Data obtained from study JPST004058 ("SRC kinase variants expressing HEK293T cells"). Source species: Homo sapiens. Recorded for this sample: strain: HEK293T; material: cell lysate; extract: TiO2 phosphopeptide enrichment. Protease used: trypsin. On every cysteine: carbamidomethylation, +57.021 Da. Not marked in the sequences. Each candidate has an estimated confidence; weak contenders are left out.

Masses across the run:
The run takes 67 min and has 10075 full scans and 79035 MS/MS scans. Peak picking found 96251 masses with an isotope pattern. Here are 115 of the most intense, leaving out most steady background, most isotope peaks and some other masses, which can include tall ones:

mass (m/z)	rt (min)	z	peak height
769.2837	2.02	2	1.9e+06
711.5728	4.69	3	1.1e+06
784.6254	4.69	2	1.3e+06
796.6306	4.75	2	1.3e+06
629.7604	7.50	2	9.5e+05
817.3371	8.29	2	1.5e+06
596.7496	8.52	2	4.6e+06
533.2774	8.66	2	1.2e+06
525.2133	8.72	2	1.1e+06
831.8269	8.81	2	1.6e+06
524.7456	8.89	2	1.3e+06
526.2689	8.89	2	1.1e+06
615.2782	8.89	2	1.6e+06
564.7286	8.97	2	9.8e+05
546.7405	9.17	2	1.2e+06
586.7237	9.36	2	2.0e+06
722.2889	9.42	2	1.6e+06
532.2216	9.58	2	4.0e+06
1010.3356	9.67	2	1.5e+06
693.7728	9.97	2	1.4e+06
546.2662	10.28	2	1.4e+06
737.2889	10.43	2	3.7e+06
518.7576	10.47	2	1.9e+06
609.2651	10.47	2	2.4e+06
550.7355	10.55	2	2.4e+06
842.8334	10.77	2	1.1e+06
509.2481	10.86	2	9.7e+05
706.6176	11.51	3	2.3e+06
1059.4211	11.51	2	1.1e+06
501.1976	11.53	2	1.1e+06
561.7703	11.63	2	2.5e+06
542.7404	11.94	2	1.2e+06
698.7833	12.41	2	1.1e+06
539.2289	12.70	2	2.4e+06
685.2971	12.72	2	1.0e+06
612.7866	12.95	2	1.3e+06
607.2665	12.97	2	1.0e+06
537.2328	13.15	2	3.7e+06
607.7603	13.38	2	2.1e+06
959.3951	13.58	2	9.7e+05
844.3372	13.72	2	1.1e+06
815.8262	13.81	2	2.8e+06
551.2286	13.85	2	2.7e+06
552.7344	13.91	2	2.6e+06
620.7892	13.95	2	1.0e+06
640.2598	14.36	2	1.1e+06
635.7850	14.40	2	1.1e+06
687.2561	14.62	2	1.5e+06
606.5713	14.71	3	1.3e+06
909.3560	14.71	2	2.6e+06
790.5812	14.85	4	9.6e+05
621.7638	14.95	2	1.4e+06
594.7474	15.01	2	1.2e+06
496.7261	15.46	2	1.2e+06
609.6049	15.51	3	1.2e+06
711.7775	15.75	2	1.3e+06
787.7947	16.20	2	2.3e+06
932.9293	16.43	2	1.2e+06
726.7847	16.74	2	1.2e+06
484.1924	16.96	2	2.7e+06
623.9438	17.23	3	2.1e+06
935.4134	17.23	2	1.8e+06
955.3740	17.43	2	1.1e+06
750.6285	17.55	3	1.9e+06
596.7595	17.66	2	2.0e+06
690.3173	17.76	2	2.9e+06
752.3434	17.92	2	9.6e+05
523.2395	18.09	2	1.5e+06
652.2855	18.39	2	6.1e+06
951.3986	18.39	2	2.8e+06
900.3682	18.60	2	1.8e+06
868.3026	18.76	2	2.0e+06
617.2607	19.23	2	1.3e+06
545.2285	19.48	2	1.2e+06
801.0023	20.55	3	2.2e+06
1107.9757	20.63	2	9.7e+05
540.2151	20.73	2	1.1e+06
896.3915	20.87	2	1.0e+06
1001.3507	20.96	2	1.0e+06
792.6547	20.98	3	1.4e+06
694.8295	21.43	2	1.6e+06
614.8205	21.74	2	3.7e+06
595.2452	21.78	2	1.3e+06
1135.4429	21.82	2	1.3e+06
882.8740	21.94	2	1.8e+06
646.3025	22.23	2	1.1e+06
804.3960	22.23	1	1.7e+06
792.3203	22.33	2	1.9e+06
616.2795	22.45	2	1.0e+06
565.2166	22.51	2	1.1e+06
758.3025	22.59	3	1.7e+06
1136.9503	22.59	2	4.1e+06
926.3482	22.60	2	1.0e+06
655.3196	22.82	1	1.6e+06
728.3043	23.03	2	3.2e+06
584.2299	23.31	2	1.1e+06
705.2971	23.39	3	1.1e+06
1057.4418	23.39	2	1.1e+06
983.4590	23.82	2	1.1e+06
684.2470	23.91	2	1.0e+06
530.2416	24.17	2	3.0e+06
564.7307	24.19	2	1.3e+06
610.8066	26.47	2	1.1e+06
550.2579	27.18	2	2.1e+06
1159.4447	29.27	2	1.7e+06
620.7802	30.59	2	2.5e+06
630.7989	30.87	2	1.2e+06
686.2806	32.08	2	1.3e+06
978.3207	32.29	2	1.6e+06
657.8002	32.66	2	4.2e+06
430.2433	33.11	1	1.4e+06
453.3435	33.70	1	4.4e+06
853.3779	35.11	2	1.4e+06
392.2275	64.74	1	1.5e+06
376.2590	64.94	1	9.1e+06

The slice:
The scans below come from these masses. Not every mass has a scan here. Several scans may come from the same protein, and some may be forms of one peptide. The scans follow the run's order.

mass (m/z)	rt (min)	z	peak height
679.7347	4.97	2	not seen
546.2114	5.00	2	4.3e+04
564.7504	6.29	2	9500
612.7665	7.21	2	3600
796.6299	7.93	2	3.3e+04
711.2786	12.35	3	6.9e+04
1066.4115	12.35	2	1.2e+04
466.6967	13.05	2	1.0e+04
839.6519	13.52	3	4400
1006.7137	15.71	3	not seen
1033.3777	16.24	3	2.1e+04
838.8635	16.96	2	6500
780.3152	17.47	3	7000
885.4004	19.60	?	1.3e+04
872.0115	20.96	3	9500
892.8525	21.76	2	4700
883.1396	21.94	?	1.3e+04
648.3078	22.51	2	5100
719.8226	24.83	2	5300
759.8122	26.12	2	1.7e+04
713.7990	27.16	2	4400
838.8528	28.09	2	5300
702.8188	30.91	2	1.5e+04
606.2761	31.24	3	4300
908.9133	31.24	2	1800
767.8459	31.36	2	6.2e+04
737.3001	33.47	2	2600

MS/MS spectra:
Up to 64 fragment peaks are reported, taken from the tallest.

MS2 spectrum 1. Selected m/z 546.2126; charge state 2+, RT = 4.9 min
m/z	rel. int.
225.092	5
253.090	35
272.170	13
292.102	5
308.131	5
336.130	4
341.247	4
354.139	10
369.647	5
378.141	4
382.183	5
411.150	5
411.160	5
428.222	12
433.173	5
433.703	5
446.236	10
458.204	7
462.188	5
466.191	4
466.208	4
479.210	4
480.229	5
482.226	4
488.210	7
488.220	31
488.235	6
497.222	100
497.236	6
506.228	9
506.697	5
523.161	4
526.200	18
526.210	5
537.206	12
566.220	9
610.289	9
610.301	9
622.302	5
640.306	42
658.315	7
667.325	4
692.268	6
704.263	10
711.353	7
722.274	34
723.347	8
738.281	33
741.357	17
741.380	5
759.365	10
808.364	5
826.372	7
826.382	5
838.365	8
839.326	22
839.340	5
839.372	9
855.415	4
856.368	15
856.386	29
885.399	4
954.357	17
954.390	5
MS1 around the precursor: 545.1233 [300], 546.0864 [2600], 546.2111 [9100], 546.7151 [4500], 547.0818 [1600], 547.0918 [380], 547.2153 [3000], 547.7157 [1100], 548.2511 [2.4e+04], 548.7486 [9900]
Peak identities: 272.170 = y2 | 526.200 = y4 | 738.281 = y6 | 369.647 = y6++ | 839.326 = y7 | 954.357 = y8 | 253.090 = b2 | 354.139 = b3 | 566.220 = b5 | 428.222 = y4-H3PO4 | 640.306 = y6-H3PO4 | 741.357 = y7-H3PO4 | 411.160 = y7-H2O++ | 856.386 = y8-H3PO4 | 336.130 = b3-H2O | 722.274 = b7-H3PO4 | 497.222 = p-H3PO4++ | 537.206 = p-H2O++
Plausible peptides: {"HDTPDSS[Phospho]PR": "90%", "HDTPDS[Phospho]SPR": "10%"}
Positional isomers that this scan does not fully resolve.
Protein: BUD13 homolog (BUD13, Q9BRD0)

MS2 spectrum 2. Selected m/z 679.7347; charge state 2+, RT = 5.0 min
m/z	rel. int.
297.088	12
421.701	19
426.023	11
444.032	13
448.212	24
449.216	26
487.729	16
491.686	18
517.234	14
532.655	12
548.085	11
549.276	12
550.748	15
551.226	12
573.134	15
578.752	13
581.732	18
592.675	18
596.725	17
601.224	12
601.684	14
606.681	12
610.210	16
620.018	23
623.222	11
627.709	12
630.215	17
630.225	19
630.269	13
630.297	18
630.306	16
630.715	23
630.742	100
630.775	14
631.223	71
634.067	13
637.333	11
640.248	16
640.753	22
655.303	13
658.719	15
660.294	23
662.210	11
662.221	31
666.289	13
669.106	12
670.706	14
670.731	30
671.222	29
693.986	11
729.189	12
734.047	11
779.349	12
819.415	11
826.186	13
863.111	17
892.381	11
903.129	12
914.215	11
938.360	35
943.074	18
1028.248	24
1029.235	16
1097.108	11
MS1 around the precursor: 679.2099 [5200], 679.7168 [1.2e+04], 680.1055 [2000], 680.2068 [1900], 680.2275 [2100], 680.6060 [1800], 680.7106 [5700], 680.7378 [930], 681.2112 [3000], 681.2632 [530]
Peak identities: 826.186 = b5 | 1028.248 = b7 | 592.675 = b8++ | 630.297 = y5-H2O | 627.709 = y8-NH3++ | 630.742 = p-H3PO4++ | 670.731 = p-H2O++ | 671.222 = p-NH3++
Plausible peptides: {"SHY[Phospho]Y[Phospho]DSDRR": "25%", "S[Phospho]HY[Phospho]YDSDRR": "20%", "S[Phospho]HYY[Phospho]DSDRR": "20%", "S[Phospho]HYYDS[Phospho]DRR": "10%"}
Positional isomers that this scan does not fully resolve.
Protein: Histone-lysine N-methyltransferase SETD2 (SETD2, Q9BYW2), if the peptide is right

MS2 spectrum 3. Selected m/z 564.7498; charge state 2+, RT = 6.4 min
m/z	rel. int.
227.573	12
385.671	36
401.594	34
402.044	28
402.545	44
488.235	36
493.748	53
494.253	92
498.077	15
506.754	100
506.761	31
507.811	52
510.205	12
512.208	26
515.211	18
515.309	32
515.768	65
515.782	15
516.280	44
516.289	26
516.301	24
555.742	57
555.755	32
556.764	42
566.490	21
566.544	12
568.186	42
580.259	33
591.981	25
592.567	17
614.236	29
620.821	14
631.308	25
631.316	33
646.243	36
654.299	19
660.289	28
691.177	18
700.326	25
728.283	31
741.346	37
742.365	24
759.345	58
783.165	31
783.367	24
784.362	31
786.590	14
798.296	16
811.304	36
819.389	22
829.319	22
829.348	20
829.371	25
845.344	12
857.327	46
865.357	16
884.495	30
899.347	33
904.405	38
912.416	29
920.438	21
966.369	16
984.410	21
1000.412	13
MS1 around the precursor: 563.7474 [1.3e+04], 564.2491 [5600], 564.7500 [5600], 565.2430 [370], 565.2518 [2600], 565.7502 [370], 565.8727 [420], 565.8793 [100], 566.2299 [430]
Peak identities: 631.308 = y5 | 798.296 = y6 | 899.347 = y7 | 1000.412 = y8 | 728.283 = b6 | 857.327 = b7 | 700.326 = y6-H3PO4 | 759.345 = b7-H3PO4 | 515.768 = p-H3PO4++ | 555.742 = p-H2O++
Plausible peptides: {"KTTS[Phospho]TEEPR": "95%"}
Protein: Intermembrane lipid transfer protein VPS13D (VPS13D, Q5THJ4)

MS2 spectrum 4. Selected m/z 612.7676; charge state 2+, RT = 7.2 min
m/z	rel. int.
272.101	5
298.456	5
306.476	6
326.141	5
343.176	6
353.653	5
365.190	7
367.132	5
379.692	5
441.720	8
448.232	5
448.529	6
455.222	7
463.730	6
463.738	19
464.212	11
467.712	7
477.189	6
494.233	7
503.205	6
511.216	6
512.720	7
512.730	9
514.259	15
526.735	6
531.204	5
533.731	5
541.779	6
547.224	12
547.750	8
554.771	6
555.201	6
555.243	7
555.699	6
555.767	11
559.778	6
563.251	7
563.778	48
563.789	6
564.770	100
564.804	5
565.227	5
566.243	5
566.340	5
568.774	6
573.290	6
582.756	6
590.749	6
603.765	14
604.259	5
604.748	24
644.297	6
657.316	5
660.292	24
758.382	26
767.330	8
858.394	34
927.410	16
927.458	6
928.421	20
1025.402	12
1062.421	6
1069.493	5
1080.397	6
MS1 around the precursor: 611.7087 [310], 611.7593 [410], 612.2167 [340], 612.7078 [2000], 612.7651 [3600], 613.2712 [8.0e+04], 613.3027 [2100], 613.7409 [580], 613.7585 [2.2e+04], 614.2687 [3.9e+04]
Peak identities: 563.251 = y5 | 660.292 = y6 | 858.394 = y8 | 1025.402 = y9 | 367.132 = b3 | 927.410 = y9-H3PO4 | 464.212 = y9-H3PO4++ | 547.224 = b5-H2O | 563.778 = p-H3PO4++ | 603.765 = p-H2O++ | 604.259 = p-NH3++ | 555.243 = internal-PTPDGS
Plausible peptides: {"AKS[Phospho]PTPDGSER": "90%"}
Protein: YTH domain-containing protein 1 (YTHDC1, Q96MU7)

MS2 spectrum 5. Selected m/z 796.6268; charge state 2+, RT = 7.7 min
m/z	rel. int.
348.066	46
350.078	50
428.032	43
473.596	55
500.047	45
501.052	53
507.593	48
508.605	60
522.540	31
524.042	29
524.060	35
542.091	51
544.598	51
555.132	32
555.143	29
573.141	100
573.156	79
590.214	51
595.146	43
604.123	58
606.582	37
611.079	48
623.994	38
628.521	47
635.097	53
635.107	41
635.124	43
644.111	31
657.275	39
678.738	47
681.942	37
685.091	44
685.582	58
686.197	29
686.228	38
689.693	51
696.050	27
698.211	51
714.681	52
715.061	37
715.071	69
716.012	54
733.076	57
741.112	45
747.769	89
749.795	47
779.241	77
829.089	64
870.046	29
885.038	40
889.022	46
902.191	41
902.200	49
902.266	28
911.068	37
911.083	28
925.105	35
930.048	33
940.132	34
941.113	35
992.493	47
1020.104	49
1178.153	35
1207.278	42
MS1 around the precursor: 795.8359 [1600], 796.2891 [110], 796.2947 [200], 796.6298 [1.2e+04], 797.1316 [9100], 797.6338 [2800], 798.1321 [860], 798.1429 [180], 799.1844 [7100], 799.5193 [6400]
Peak identities: -
Plausible peptides: no reliable match

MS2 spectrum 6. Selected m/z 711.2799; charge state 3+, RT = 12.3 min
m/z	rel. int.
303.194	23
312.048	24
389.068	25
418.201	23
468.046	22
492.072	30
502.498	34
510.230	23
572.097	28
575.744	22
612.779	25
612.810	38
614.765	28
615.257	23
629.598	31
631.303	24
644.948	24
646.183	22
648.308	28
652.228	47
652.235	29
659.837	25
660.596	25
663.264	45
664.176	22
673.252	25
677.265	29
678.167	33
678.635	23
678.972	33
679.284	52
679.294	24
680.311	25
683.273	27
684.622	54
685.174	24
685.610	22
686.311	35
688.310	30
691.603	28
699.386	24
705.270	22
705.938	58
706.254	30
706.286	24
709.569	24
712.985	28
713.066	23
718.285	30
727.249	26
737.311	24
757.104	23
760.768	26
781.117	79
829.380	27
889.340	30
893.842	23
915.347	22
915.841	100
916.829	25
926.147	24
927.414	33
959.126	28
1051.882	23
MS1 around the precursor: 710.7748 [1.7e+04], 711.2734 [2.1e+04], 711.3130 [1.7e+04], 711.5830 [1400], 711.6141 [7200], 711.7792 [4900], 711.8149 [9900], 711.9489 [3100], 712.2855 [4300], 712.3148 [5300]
Peak identities: 418.201 = y4 | 652.228 = y9++ | 663.264 = y15+++ | 829.380 = b8 | 614.765 = b10++ | 915.347 = b14++ | 705.270 = p-H2O+++
Plausible peptides: {"SGGQVRDEY[Phospho]RQDY[Phospho]DAGR": "90%"}
Protein: Nuclear cap-binding protein subunit 2 (NCBP2, P52298)

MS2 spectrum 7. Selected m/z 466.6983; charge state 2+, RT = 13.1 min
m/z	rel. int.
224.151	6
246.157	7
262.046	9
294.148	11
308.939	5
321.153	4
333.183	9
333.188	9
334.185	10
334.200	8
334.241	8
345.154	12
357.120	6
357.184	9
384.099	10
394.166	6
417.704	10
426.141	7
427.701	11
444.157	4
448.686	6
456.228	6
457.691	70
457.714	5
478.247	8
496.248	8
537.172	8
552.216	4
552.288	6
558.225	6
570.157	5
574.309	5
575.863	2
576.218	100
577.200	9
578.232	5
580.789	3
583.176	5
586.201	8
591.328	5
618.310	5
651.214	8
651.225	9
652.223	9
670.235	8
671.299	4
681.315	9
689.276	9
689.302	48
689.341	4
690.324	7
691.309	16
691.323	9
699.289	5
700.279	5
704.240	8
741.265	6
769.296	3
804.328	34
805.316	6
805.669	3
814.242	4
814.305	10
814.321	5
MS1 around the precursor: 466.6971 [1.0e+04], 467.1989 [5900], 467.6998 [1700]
Peak identities: 246.157 = y2 | 333.188 = y3 | 576.218 = y4 | 689.302 = y5 | 345.154 = y5++ | 804.328 = y6 | 583.176 = b4-NH3 | 417.704 = p-H3PO4++ | 457.691 = p-H2O++ | 357.120 = internal-LY[Phospho]
Plausible peptides: {"QDLY[Phospho]SAR": "99%"}
Protein: U4/U6.U5 tri-snRNP-associated protein 1 (SART1, O43290)

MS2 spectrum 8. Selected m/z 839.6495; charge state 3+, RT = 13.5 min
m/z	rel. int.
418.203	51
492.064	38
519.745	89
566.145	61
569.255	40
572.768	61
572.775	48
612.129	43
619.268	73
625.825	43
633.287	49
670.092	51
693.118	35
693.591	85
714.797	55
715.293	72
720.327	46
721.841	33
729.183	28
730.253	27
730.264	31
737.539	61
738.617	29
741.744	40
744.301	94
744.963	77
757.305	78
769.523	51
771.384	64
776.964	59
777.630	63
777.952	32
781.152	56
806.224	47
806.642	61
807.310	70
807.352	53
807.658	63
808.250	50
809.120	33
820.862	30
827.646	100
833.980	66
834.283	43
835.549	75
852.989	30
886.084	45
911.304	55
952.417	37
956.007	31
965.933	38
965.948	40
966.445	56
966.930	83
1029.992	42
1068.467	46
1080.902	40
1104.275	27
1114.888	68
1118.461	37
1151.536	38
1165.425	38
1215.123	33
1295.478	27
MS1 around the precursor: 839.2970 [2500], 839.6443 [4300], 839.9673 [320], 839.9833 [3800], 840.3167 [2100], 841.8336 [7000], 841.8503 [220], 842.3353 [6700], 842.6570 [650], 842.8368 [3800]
Peak identities: -
Plausible peptides: no reliable match

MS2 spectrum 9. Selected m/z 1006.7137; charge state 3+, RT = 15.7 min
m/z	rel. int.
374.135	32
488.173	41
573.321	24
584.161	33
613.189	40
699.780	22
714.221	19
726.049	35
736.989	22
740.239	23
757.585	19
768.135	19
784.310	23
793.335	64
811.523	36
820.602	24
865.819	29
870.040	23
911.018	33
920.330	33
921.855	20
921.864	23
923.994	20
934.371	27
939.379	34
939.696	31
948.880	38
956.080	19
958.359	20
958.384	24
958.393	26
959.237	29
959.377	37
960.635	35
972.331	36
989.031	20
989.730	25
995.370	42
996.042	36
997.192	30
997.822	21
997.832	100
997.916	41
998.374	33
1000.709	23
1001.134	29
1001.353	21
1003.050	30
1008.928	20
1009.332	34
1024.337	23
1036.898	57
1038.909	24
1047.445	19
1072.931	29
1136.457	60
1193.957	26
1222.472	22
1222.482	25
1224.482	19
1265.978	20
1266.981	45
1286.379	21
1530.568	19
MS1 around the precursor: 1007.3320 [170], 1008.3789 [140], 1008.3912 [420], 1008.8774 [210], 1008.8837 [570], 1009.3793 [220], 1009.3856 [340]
Peak identities: 699.780 = y13++ | 921.855 = y17++ | 1036.898 = y19++ | 1136.457 = y21++ | 1193.957 = y22++ | 1222.472 = y23++ | 1265.978 = y24++ | 374.135 = b4 | 488.173 = b5 | 1000.709 = p-H2O+++
Plausible peptides: {"DSGNNSGDQATEEEEGGYSCGTAESHDSK": "90%"}
Protein: Trimethylguanosine synthase (TGS1, Q96RS0)

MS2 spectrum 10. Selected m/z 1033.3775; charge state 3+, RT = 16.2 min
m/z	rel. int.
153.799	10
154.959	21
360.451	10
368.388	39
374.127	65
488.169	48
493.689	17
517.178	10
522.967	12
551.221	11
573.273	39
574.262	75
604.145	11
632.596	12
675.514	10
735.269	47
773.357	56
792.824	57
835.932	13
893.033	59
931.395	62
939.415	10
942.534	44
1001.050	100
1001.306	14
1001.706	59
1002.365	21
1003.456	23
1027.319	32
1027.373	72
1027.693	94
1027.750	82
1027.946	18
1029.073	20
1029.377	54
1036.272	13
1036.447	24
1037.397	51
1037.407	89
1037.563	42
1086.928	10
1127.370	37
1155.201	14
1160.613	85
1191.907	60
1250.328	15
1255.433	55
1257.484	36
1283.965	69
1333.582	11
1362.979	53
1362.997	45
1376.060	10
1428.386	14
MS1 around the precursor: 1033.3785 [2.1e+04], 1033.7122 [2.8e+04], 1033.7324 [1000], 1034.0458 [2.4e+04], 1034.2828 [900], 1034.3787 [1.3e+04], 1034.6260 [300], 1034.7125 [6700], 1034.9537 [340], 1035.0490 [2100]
Peak identities: 573.273 = y5 | 773.357 = y7 | 931.395 = y9 | 1362.997 = y25++ | 374.127 = b4 | 488.169 = b5 | 1029.377 = b11-H2O | 1027.373 = p-H2O+++ | 1027.693 = p-NH3+++ | 517.178 = internal-EEEE
Plausible peptides: {"DSGNNSGDQATEEEEGGY[Phospho]SCGTAESHDSK": "40%", "DSGNNSGDQATEEEEGGYS[Phospho]CGTAESHDSK": "10%"}
Positional isomers that this scan does not fully resolve.
Protein: Trimethylguanosine synthase (TGS1, Q96RS0), if the peptide is right

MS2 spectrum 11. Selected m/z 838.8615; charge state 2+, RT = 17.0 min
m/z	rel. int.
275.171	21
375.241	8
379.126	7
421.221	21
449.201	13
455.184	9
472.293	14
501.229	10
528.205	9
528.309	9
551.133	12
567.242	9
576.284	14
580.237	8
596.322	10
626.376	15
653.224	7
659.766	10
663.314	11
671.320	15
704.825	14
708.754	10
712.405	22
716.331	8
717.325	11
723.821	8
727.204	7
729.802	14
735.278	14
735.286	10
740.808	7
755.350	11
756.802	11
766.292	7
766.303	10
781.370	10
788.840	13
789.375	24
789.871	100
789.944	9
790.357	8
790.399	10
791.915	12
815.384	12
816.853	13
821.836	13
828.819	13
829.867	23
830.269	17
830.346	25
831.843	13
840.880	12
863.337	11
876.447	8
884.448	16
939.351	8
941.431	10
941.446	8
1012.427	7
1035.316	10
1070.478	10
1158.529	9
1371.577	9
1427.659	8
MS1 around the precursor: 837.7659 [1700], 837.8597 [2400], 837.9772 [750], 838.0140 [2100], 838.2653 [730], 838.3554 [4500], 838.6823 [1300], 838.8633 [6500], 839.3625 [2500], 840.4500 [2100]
Peak identities: 275.171 = y2 | 528.309 = y5 | 712.405 = y7 | 884.448 = y9 | 1158.529 = y11 | 671.320 = y13-NH3++ | 421.221 = b4-H3PO4 | 1035.316 = b9-NH3 | 756.802 = b14-H2O++ | 789.871 = p-H3PO4++ | 829.867 = p-H2O++ | 830.346 = p-NH3++
Plausible peptides: {"T[Phospho]HSLCNGDSPGPVQK": "55%", "THS[Phospho]LCNGDSPGPVQK": "35%"}
Positional isomers that this scan does not fully resolve.
Protein: Kazrin (KAZN, Q674X7)

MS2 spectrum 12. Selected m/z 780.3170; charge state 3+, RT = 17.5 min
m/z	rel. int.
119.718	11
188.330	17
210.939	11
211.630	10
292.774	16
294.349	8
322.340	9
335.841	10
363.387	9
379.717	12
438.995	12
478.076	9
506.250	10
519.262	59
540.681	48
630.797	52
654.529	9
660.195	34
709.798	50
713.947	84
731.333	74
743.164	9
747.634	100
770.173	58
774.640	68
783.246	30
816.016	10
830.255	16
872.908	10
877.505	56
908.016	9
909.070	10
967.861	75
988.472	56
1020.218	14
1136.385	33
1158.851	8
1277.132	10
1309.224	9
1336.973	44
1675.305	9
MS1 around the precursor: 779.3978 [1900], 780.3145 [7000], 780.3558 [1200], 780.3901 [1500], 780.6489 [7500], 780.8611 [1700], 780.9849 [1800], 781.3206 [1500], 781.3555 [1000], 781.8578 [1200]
Peak identities: -
Plausible peptides: unidentified

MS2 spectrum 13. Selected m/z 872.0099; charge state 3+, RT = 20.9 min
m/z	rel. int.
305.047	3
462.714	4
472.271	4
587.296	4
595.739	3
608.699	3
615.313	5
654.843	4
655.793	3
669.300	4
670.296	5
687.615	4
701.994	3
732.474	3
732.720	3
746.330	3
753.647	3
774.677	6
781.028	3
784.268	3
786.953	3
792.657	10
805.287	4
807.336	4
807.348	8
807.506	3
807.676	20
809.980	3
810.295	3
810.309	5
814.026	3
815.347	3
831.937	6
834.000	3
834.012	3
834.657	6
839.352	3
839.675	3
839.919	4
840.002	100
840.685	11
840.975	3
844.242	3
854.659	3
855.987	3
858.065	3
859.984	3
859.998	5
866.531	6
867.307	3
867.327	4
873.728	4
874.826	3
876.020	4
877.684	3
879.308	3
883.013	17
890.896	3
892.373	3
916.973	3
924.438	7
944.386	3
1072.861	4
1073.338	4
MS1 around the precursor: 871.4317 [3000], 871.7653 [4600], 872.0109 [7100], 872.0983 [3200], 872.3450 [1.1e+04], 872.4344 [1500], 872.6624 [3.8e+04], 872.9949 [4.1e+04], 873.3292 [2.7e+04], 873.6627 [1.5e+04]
Peak identities: 924.438 = y8 | 462.714 = y8++ | 815.347 = y15++ | 944.386 = b10-H3PO4 | 839.352 = p-H3PO4+++
Plausible peptides: {"VSTGDTS[Phospho]PCGTEEDSSPASPMHER": "35%", "VSTGDTSPCGTEEDSS[Phospho]PASPMHER": "5%", "VSTGDT[Phospho]SPCGTEEDSSPASPMHER": "5%"}
Positional isomers that this scan does not fully resolve.
Protein: Uncharacterized protein KIAA0930 (KIAA0930, Q6ICG6), if the peptide is right

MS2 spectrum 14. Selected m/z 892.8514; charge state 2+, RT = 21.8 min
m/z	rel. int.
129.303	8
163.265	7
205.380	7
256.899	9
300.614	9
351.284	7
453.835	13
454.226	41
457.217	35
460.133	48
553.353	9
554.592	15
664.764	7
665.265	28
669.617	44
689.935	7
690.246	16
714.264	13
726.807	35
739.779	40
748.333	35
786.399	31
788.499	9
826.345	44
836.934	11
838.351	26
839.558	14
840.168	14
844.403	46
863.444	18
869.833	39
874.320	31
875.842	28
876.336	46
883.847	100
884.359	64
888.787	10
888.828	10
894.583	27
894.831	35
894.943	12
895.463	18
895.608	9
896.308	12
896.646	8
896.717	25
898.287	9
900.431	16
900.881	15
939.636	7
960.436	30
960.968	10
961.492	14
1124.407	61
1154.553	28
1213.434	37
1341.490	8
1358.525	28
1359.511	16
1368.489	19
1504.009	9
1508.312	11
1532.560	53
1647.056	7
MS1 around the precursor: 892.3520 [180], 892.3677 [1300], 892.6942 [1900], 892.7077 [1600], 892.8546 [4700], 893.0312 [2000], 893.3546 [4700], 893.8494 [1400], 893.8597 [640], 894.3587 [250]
Peak identities: 748.333 = y7 | 457.217 = b4 | 874.320 = b7 | 1124.407 = b9 | 1358.525 = b11 | 1532.560 = b13 | 1341.490 = b11-NH3 | 714.264 = b12-H2O++ | 883.847 = p-H2O++ | 884.359 = p-NH3++
Plausible peptides: {"GRENY[Phospho]SSYSSFSSPH": "45%"}
Protein: DBIRD complex subunit ZNF326 (ZNF326, Q5BKZ1), if the peptide is right

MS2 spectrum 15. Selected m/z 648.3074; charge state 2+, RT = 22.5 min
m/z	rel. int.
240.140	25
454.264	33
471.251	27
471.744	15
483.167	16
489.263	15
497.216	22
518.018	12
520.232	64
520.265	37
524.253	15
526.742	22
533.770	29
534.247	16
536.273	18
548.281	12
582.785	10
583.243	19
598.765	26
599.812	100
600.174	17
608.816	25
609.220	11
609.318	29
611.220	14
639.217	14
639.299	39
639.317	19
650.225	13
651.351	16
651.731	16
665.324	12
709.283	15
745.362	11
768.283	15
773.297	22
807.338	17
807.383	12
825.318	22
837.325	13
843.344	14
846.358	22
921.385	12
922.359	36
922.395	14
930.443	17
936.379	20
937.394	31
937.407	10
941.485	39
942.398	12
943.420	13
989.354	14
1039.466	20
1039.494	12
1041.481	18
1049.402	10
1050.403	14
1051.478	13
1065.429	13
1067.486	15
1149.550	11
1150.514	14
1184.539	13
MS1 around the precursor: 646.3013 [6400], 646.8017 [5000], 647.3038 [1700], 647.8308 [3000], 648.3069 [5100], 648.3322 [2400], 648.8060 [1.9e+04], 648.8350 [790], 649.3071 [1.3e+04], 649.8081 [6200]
Peak identities: 489.263 = y4 | 1067.486 = y8 | 534.247 = y8++ | 807.338 = b6 | 936.379 = b7 | 471.251 = y4-H2O | 583.243 = y9-NH3++ | 639.299 = p-H2O++
Plausible peptides: {"IDHY[Phospho]VVEVNK": "90%"}
Protein: Rabenosyn-5 (RBSN, Q9H1K0)

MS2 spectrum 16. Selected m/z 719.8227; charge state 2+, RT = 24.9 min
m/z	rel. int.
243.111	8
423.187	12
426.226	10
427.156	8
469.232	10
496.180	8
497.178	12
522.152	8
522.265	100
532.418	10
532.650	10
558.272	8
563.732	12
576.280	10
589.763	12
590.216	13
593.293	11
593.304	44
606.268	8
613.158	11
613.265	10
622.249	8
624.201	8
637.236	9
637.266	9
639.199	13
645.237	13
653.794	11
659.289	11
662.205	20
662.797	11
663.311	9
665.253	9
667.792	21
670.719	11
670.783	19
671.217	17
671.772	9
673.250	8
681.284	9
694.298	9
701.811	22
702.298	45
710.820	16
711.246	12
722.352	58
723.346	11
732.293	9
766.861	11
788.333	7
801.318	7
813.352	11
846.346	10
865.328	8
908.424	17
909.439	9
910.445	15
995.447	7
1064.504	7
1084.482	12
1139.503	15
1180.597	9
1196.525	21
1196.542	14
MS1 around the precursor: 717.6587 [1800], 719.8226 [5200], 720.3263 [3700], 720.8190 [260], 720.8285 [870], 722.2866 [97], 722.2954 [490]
Peak identities: 522.265 = y4 | 593.304 = y5 | 722.352 = y6 | 908.424 = y7 | 995.447 = y8 | 1139.503 = y10 | 1196.525 = y11 | 662.797 = y12++ | 243.111 = b2 | 846.346 = b8 | 576.280 = y5-NH3 | 589.763 = y11-H2O++ | 653.794 = y12-H2O++ | 427.156 = b5-NH3 | 710.820 = p-H2O++
Plausible peptides: {"NQGGSSWEAPYSR": "99%"}
Protein: DBIRD complex subunit ZNF326 (ZNF326, Q5BKZ1)

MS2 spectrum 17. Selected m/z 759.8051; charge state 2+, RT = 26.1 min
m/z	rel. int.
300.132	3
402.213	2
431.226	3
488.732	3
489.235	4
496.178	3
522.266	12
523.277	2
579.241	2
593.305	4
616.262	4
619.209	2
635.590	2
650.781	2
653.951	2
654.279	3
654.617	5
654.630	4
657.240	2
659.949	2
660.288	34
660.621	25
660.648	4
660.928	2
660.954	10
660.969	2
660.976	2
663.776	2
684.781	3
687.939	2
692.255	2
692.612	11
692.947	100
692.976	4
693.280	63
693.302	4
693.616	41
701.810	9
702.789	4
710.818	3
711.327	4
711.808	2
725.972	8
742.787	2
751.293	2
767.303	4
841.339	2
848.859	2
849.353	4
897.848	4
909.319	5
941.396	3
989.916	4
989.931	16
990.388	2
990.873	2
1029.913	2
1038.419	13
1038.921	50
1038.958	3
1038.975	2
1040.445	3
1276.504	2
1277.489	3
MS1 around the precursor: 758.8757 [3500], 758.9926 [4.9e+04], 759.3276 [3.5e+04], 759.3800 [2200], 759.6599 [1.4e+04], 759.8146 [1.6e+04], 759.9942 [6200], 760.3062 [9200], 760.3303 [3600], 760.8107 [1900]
Compared with scan 16, the neutral mass is about 79.96 Da heavier. Shared peaks include scan 16's y4 and y5. Shifted by that mass, divided by the ion's charge: that scan's y11 to 1276.504, y12++ to 702.789.
Peak identities: 522.266 = y4 | 593.305 = y5 | 1276.504 = y11 | 702.789 = y12++ | 300.132 = b3 | 489.235 = y8-H3PO4++ | 710.818 = p-H3PO4++ | 751.293 = p-NH3++
Plausible peptides: {"NQGGSS[Phospho]WEAPYSR": "70%", "NQGGS[Phospho]SWEAPYSR": "20%"}
Positional isomers that this scan does not fully resolve.
Protein: DBIRD complex subunit ZNF326 (ZNF326, Q5BKZ1)

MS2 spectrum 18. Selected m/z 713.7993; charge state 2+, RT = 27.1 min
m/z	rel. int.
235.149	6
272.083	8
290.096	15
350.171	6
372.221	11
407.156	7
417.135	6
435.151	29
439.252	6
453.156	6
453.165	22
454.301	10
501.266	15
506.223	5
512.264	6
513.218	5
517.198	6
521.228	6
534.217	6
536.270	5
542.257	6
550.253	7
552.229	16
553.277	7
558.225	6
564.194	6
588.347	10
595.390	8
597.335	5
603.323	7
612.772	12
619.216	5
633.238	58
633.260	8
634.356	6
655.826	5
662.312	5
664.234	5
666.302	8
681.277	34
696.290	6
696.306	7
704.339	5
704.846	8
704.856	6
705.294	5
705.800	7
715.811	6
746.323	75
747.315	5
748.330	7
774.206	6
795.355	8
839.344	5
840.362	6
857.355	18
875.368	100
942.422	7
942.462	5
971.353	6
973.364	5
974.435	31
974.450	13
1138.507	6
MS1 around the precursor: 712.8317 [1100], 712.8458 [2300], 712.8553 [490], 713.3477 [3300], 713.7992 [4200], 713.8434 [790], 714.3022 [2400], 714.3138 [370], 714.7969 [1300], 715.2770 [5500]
Peak identities: 633.238 = y4 | 746.323 = y5 | 875.368 = y6 | 974.435 = y7 | 612.772 = y9++ | 290.096 = b3 | 453.165 = b4 | 552.229 = b5 | 681.277 = b6 | 857.355 = y6-H2O | 272.083 = b3-H2O | 435.151 = b4-H2O | 534.217 = b5-H2O | 705.294 = p-NH3++ | 350.171 = internal-SYV | 705.800 = p-NH3++ 13C
Plausible peptides: {"SDSYVELSQY[Phospho]R": "99%"}
Protein: Nuclear cap-binding protein subunit 2 (NCBP2, P52298)

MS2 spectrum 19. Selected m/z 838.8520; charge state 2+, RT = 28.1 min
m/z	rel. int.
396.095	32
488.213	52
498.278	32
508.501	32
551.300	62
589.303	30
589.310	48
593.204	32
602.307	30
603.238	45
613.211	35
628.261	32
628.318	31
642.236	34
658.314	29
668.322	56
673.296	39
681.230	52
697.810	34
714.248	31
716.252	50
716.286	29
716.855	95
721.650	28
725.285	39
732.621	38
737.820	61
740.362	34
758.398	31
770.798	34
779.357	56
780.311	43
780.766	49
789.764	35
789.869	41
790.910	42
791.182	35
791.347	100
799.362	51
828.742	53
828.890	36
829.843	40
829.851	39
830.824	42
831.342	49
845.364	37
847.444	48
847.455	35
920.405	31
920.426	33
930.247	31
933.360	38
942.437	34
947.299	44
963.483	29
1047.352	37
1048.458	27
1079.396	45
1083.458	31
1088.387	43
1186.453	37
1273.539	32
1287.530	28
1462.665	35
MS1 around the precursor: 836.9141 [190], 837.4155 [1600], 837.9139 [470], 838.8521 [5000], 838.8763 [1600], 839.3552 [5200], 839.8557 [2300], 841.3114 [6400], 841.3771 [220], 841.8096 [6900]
Peak identities: 589.310 = y5 | 673.296 = y10++ | 737.820 = y11++ | 488.213 = b4 | 603.238 = b5 | 845.364 = b7 | 1088.387 = b8 | 789.869 = p-H3PO4++ | 829.843 = p-H2O++
Plausible peptides: {"DSERDELY[Phospho]AQWGK": "99%"}
Protein: BUD13 homolog (BUD13, Q9BRD0)

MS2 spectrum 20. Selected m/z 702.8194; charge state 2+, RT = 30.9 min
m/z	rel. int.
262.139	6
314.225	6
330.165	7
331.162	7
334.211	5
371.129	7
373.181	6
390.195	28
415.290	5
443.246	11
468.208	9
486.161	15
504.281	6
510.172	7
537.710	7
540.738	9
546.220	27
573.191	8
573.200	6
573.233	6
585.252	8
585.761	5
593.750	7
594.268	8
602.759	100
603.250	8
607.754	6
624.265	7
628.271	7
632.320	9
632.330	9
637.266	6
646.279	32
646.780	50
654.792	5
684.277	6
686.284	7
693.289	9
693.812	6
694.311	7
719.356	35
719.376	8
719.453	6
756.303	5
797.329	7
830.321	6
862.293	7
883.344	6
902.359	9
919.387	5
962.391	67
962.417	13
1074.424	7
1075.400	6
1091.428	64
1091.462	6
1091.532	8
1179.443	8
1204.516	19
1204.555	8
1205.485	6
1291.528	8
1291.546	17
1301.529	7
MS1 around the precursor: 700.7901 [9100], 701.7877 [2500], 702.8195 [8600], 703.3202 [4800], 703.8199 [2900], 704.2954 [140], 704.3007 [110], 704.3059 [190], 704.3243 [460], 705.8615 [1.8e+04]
Peak identities: 262.139 = y2 | 390.195 = y3 | 632.330 = y5 | 719.356 = y6 | 962.391 = y7 | 1091.428 = y8 | 546.220 = y8++ | 1204.516 = y9 | 602.759 = y9++ | 1291.546 = y10 | 646.279 = y10++ | 443.246 = b4 | 686.284 = b5 | 902.359 = b7 | 537.710 = y8-NH3++ | 593.750 = y9-H2O++ | 637.266 = y10-H2O++ | 693.812 = p-H2O++ | 694.311 = p-NH3++ | 330.165 = internal-SLE | 486.161 = internal-LEY[Phospho] | 573.200 = internal-SLEY[Phospho] | 646.780 = y10++ 13C
Plausible peptides: {"ISLEY[Phospho]SELQDK": "99%"}
Protein: E3 ubiquitin-protein ligase BRE1B (RNF40, O75150)

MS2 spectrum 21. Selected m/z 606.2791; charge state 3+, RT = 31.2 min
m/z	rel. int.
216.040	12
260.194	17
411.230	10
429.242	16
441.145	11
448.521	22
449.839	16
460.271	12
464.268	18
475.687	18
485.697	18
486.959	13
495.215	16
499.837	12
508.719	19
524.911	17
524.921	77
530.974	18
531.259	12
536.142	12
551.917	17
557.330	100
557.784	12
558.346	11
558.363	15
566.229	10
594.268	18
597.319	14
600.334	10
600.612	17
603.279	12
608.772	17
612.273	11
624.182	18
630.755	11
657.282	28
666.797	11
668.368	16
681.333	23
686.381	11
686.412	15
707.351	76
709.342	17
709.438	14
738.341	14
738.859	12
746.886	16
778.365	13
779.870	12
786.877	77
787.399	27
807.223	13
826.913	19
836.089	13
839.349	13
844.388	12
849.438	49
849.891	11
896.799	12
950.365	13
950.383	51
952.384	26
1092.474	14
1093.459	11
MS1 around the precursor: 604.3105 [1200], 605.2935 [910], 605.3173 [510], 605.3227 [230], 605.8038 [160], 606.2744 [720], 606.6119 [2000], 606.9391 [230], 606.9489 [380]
Peak identities: 260.194 = y2 | 460.271 = y4 | 557.330 = y5 | 686.381 = y6 | 849.438 = y7 | 1092.474 = y8 | 603.279 = y9++ | 681.333 = y10++ | 738.341 = y11++ | 786.877 = y12++ | 524.921 = y12+++ | 844.388 = y13++ | 612.273 = b5 | 566.229 = b8++ | 630.755 = b9++ | 668.368 = y6-H2O | 778.365 = y12-NH3++ | 594.268 = b5-H2O | 707.351 = b6-H2O | 950.383 = b7-H2O | 475.687 = b7-H2O++ | 600.612 = p-NH3+++ | 536.142 = internal-Y[Phospho]YE
Plausible peptides: {"EDPNRLY[Phospho]YEPAELK": "99%"}
Protein: Phosphorylase b kinase regulatory subunit alpha, skeletal muscle isoform (PHKA1, P46020)

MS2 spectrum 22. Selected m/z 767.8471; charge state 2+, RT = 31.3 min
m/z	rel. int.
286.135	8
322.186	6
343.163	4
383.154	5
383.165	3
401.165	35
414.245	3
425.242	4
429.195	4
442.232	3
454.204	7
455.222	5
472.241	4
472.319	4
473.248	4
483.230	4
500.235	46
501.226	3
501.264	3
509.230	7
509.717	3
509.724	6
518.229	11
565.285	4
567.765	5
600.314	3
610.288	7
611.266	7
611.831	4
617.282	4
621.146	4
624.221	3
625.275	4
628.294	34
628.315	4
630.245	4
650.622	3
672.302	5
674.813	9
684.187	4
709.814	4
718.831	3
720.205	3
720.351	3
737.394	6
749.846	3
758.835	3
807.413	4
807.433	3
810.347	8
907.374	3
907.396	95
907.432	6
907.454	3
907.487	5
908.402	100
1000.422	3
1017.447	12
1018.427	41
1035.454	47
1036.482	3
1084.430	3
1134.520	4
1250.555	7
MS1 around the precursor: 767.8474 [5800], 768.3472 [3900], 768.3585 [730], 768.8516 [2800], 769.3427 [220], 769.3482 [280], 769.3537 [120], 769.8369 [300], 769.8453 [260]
Peak identities: 810.347 = y6 | 907.396 = y7 | 454.204 = y7++ | 1035.454 = y8 | 518.229 = y8++ | 1134.520 = y9 | 567.765 = y9++ | 625.275 = y10++ | 674.813 = y11++ | 286.135 = b3 | 401.165 = b4 | 500.235 = b5 | 628.294 = b6 | 1017.447 = y8-H2O | 1018.427 = y8-NH3 | 509.230 = y8-H2O++ | 509.717 = y8-NH3++ | 383.154 = b4-H2O | 610.288 = b6-H2O | 611.266 = b6-NH3 | 472.241 = a5 | 758.835 = p-H2O++ | 343.163 = internal-DVQ | 429.195 = internal-DVDV | 442.232 = internal-VDVQ
Plausible peptides: {"ADVDVQPY[Phospho]AFTTK": "99%"}
Protein: GTP-binding protein 4 (GTPBP4, Q9BZE4)

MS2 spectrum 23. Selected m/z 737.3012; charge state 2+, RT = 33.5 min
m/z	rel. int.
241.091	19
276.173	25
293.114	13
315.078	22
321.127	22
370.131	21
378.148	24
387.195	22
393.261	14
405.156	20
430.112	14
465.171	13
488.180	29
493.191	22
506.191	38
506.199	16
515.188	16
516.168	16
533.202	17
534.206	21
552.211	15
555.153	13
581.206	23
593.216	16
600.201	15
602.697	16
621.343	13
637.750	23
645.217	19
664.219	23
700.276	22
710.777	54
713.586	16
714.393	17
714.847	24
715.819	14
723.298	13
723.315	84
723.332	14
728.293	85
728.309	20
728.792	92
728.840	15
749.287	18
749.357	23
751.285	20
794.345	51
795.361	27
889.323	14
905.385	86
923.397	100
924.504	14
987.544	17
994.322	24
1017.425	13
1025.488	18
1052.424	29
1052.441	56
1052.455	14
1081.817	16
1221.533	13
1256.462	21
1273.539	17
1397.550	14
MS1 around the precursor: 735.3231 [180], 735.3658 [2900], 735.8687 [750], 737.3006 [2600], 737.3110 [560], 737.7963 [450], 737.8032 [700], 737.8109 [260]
Peak identities: 723.315 = y5 | 794.345 = y6 | 923.397 = y7 | 1052.441 = y8 | 751.285 = b7 | 994.322 = b8 | 276.173 = y2-H2O | 905.385 = y7-H2O | 241.091 = b3-H2O | 533.202 = b5-H2O | 723.298 = a7 | 728.293 = p-H2O++ | 728.792 = p-NH3++
Plausible peptides: {"SNGYEEAY[Phospho]SVFK": "90%"}
Protein: Platelet-activating factor acetylhydrolase IB subunit beta (PAFAH1B1, P43034)

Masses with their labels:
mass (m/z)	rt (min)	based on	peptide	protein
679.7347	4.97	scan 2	SHY[Phospho]Y[Phospho]DSDRR (only a guess)	SETD2, if the peptide is right
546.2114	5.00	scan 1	HDTPDSS[Phospho]PR (site uncertain)	BUD13
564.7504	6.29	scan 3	KTTS[Phospho]TEEPR	VPS13D
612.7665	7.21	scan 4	AKS[Phospho]PTPDGSER	YTHDC1
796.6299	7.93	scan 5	unassigned	-
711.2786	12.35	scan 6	SGGQVRDEY[Phospho]RQDY[Phospho]DAGR	NCBP2
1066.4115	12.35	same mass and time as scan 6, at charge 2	SGGQVRDEY[Phospho]RQDY[Phospho]DAGR	NCBP2
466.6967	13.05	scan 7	QDLY[Phospho]SAR	SART1
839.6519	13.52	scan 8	unassigned	-
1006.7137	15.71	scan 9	DSGNNSGDQATEEEEGGYSCGTAESHDSK	TGS1
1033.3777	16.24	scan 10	DSGNNSGDQATEEEEGGY[Phospho]SCGTAESHDSK (only a guess)	TGS1, if the peptide is right
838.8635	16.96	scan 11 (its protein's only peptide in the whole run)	T[Phospho]HSLCNGDSPGPVQK (site uncertain)	KAZN (rests on one peptide)
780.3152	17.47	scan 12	unassigned	-
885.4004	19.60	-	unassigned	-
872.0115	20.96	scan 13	VSTGDTS[Phospho]PCGTEEDSSPASPMHER (only a guess)	KIAA0930, if the peptide is right
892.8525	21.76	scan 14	GRENY[Phospho]SSYSSFSSPH (only a guess)	ZNF326, if the peptide is right
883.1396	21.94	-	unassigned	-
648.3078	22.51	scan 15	IDHY[Phospho]VVEVNK	RBSN
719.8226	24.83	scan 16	NQGGSSWEAPYSR	ZNF326
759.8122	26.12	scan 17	NQGGSS[Phospho]WEAPYSR (site uncertain)	ZNF326
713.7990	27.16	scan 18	SDSYVELSQY[Phospho]R	NCBP2
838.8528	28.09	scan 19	DSERDELY[Phospho]AQWGK	BUD13
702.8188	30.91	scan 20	ISLEY[Phospho]SELQDK	RNF40
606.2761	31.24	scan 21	EDPNRLY[Phospho]YEPAELK	PHKA1
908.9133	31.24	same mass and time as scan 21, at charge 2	EDPNRLY[Phospho]YEPAELK	PHKA1
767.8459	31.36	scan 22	ADVDVQPY[Phospho]AFTTK	GTPBP4
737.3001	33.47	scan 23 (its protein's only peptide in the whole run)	SNGYEEAY[Phospho]SVFK	PAFAH1B1 (rests on one peptide)

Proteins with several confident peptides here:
- Scans 1 and 19: 2 peptides of BUD13 homolog (BUD13, Q9BRD0). These scans cover residues 121-129 and 487-499 of its 619 residues.
- Scans 6 and 18: 2 peptides of Nuclear cap-binding protein subunit 2 (NCBP2, P52298). These scans cover residues 11-21 and 130-146 of its 156 residues.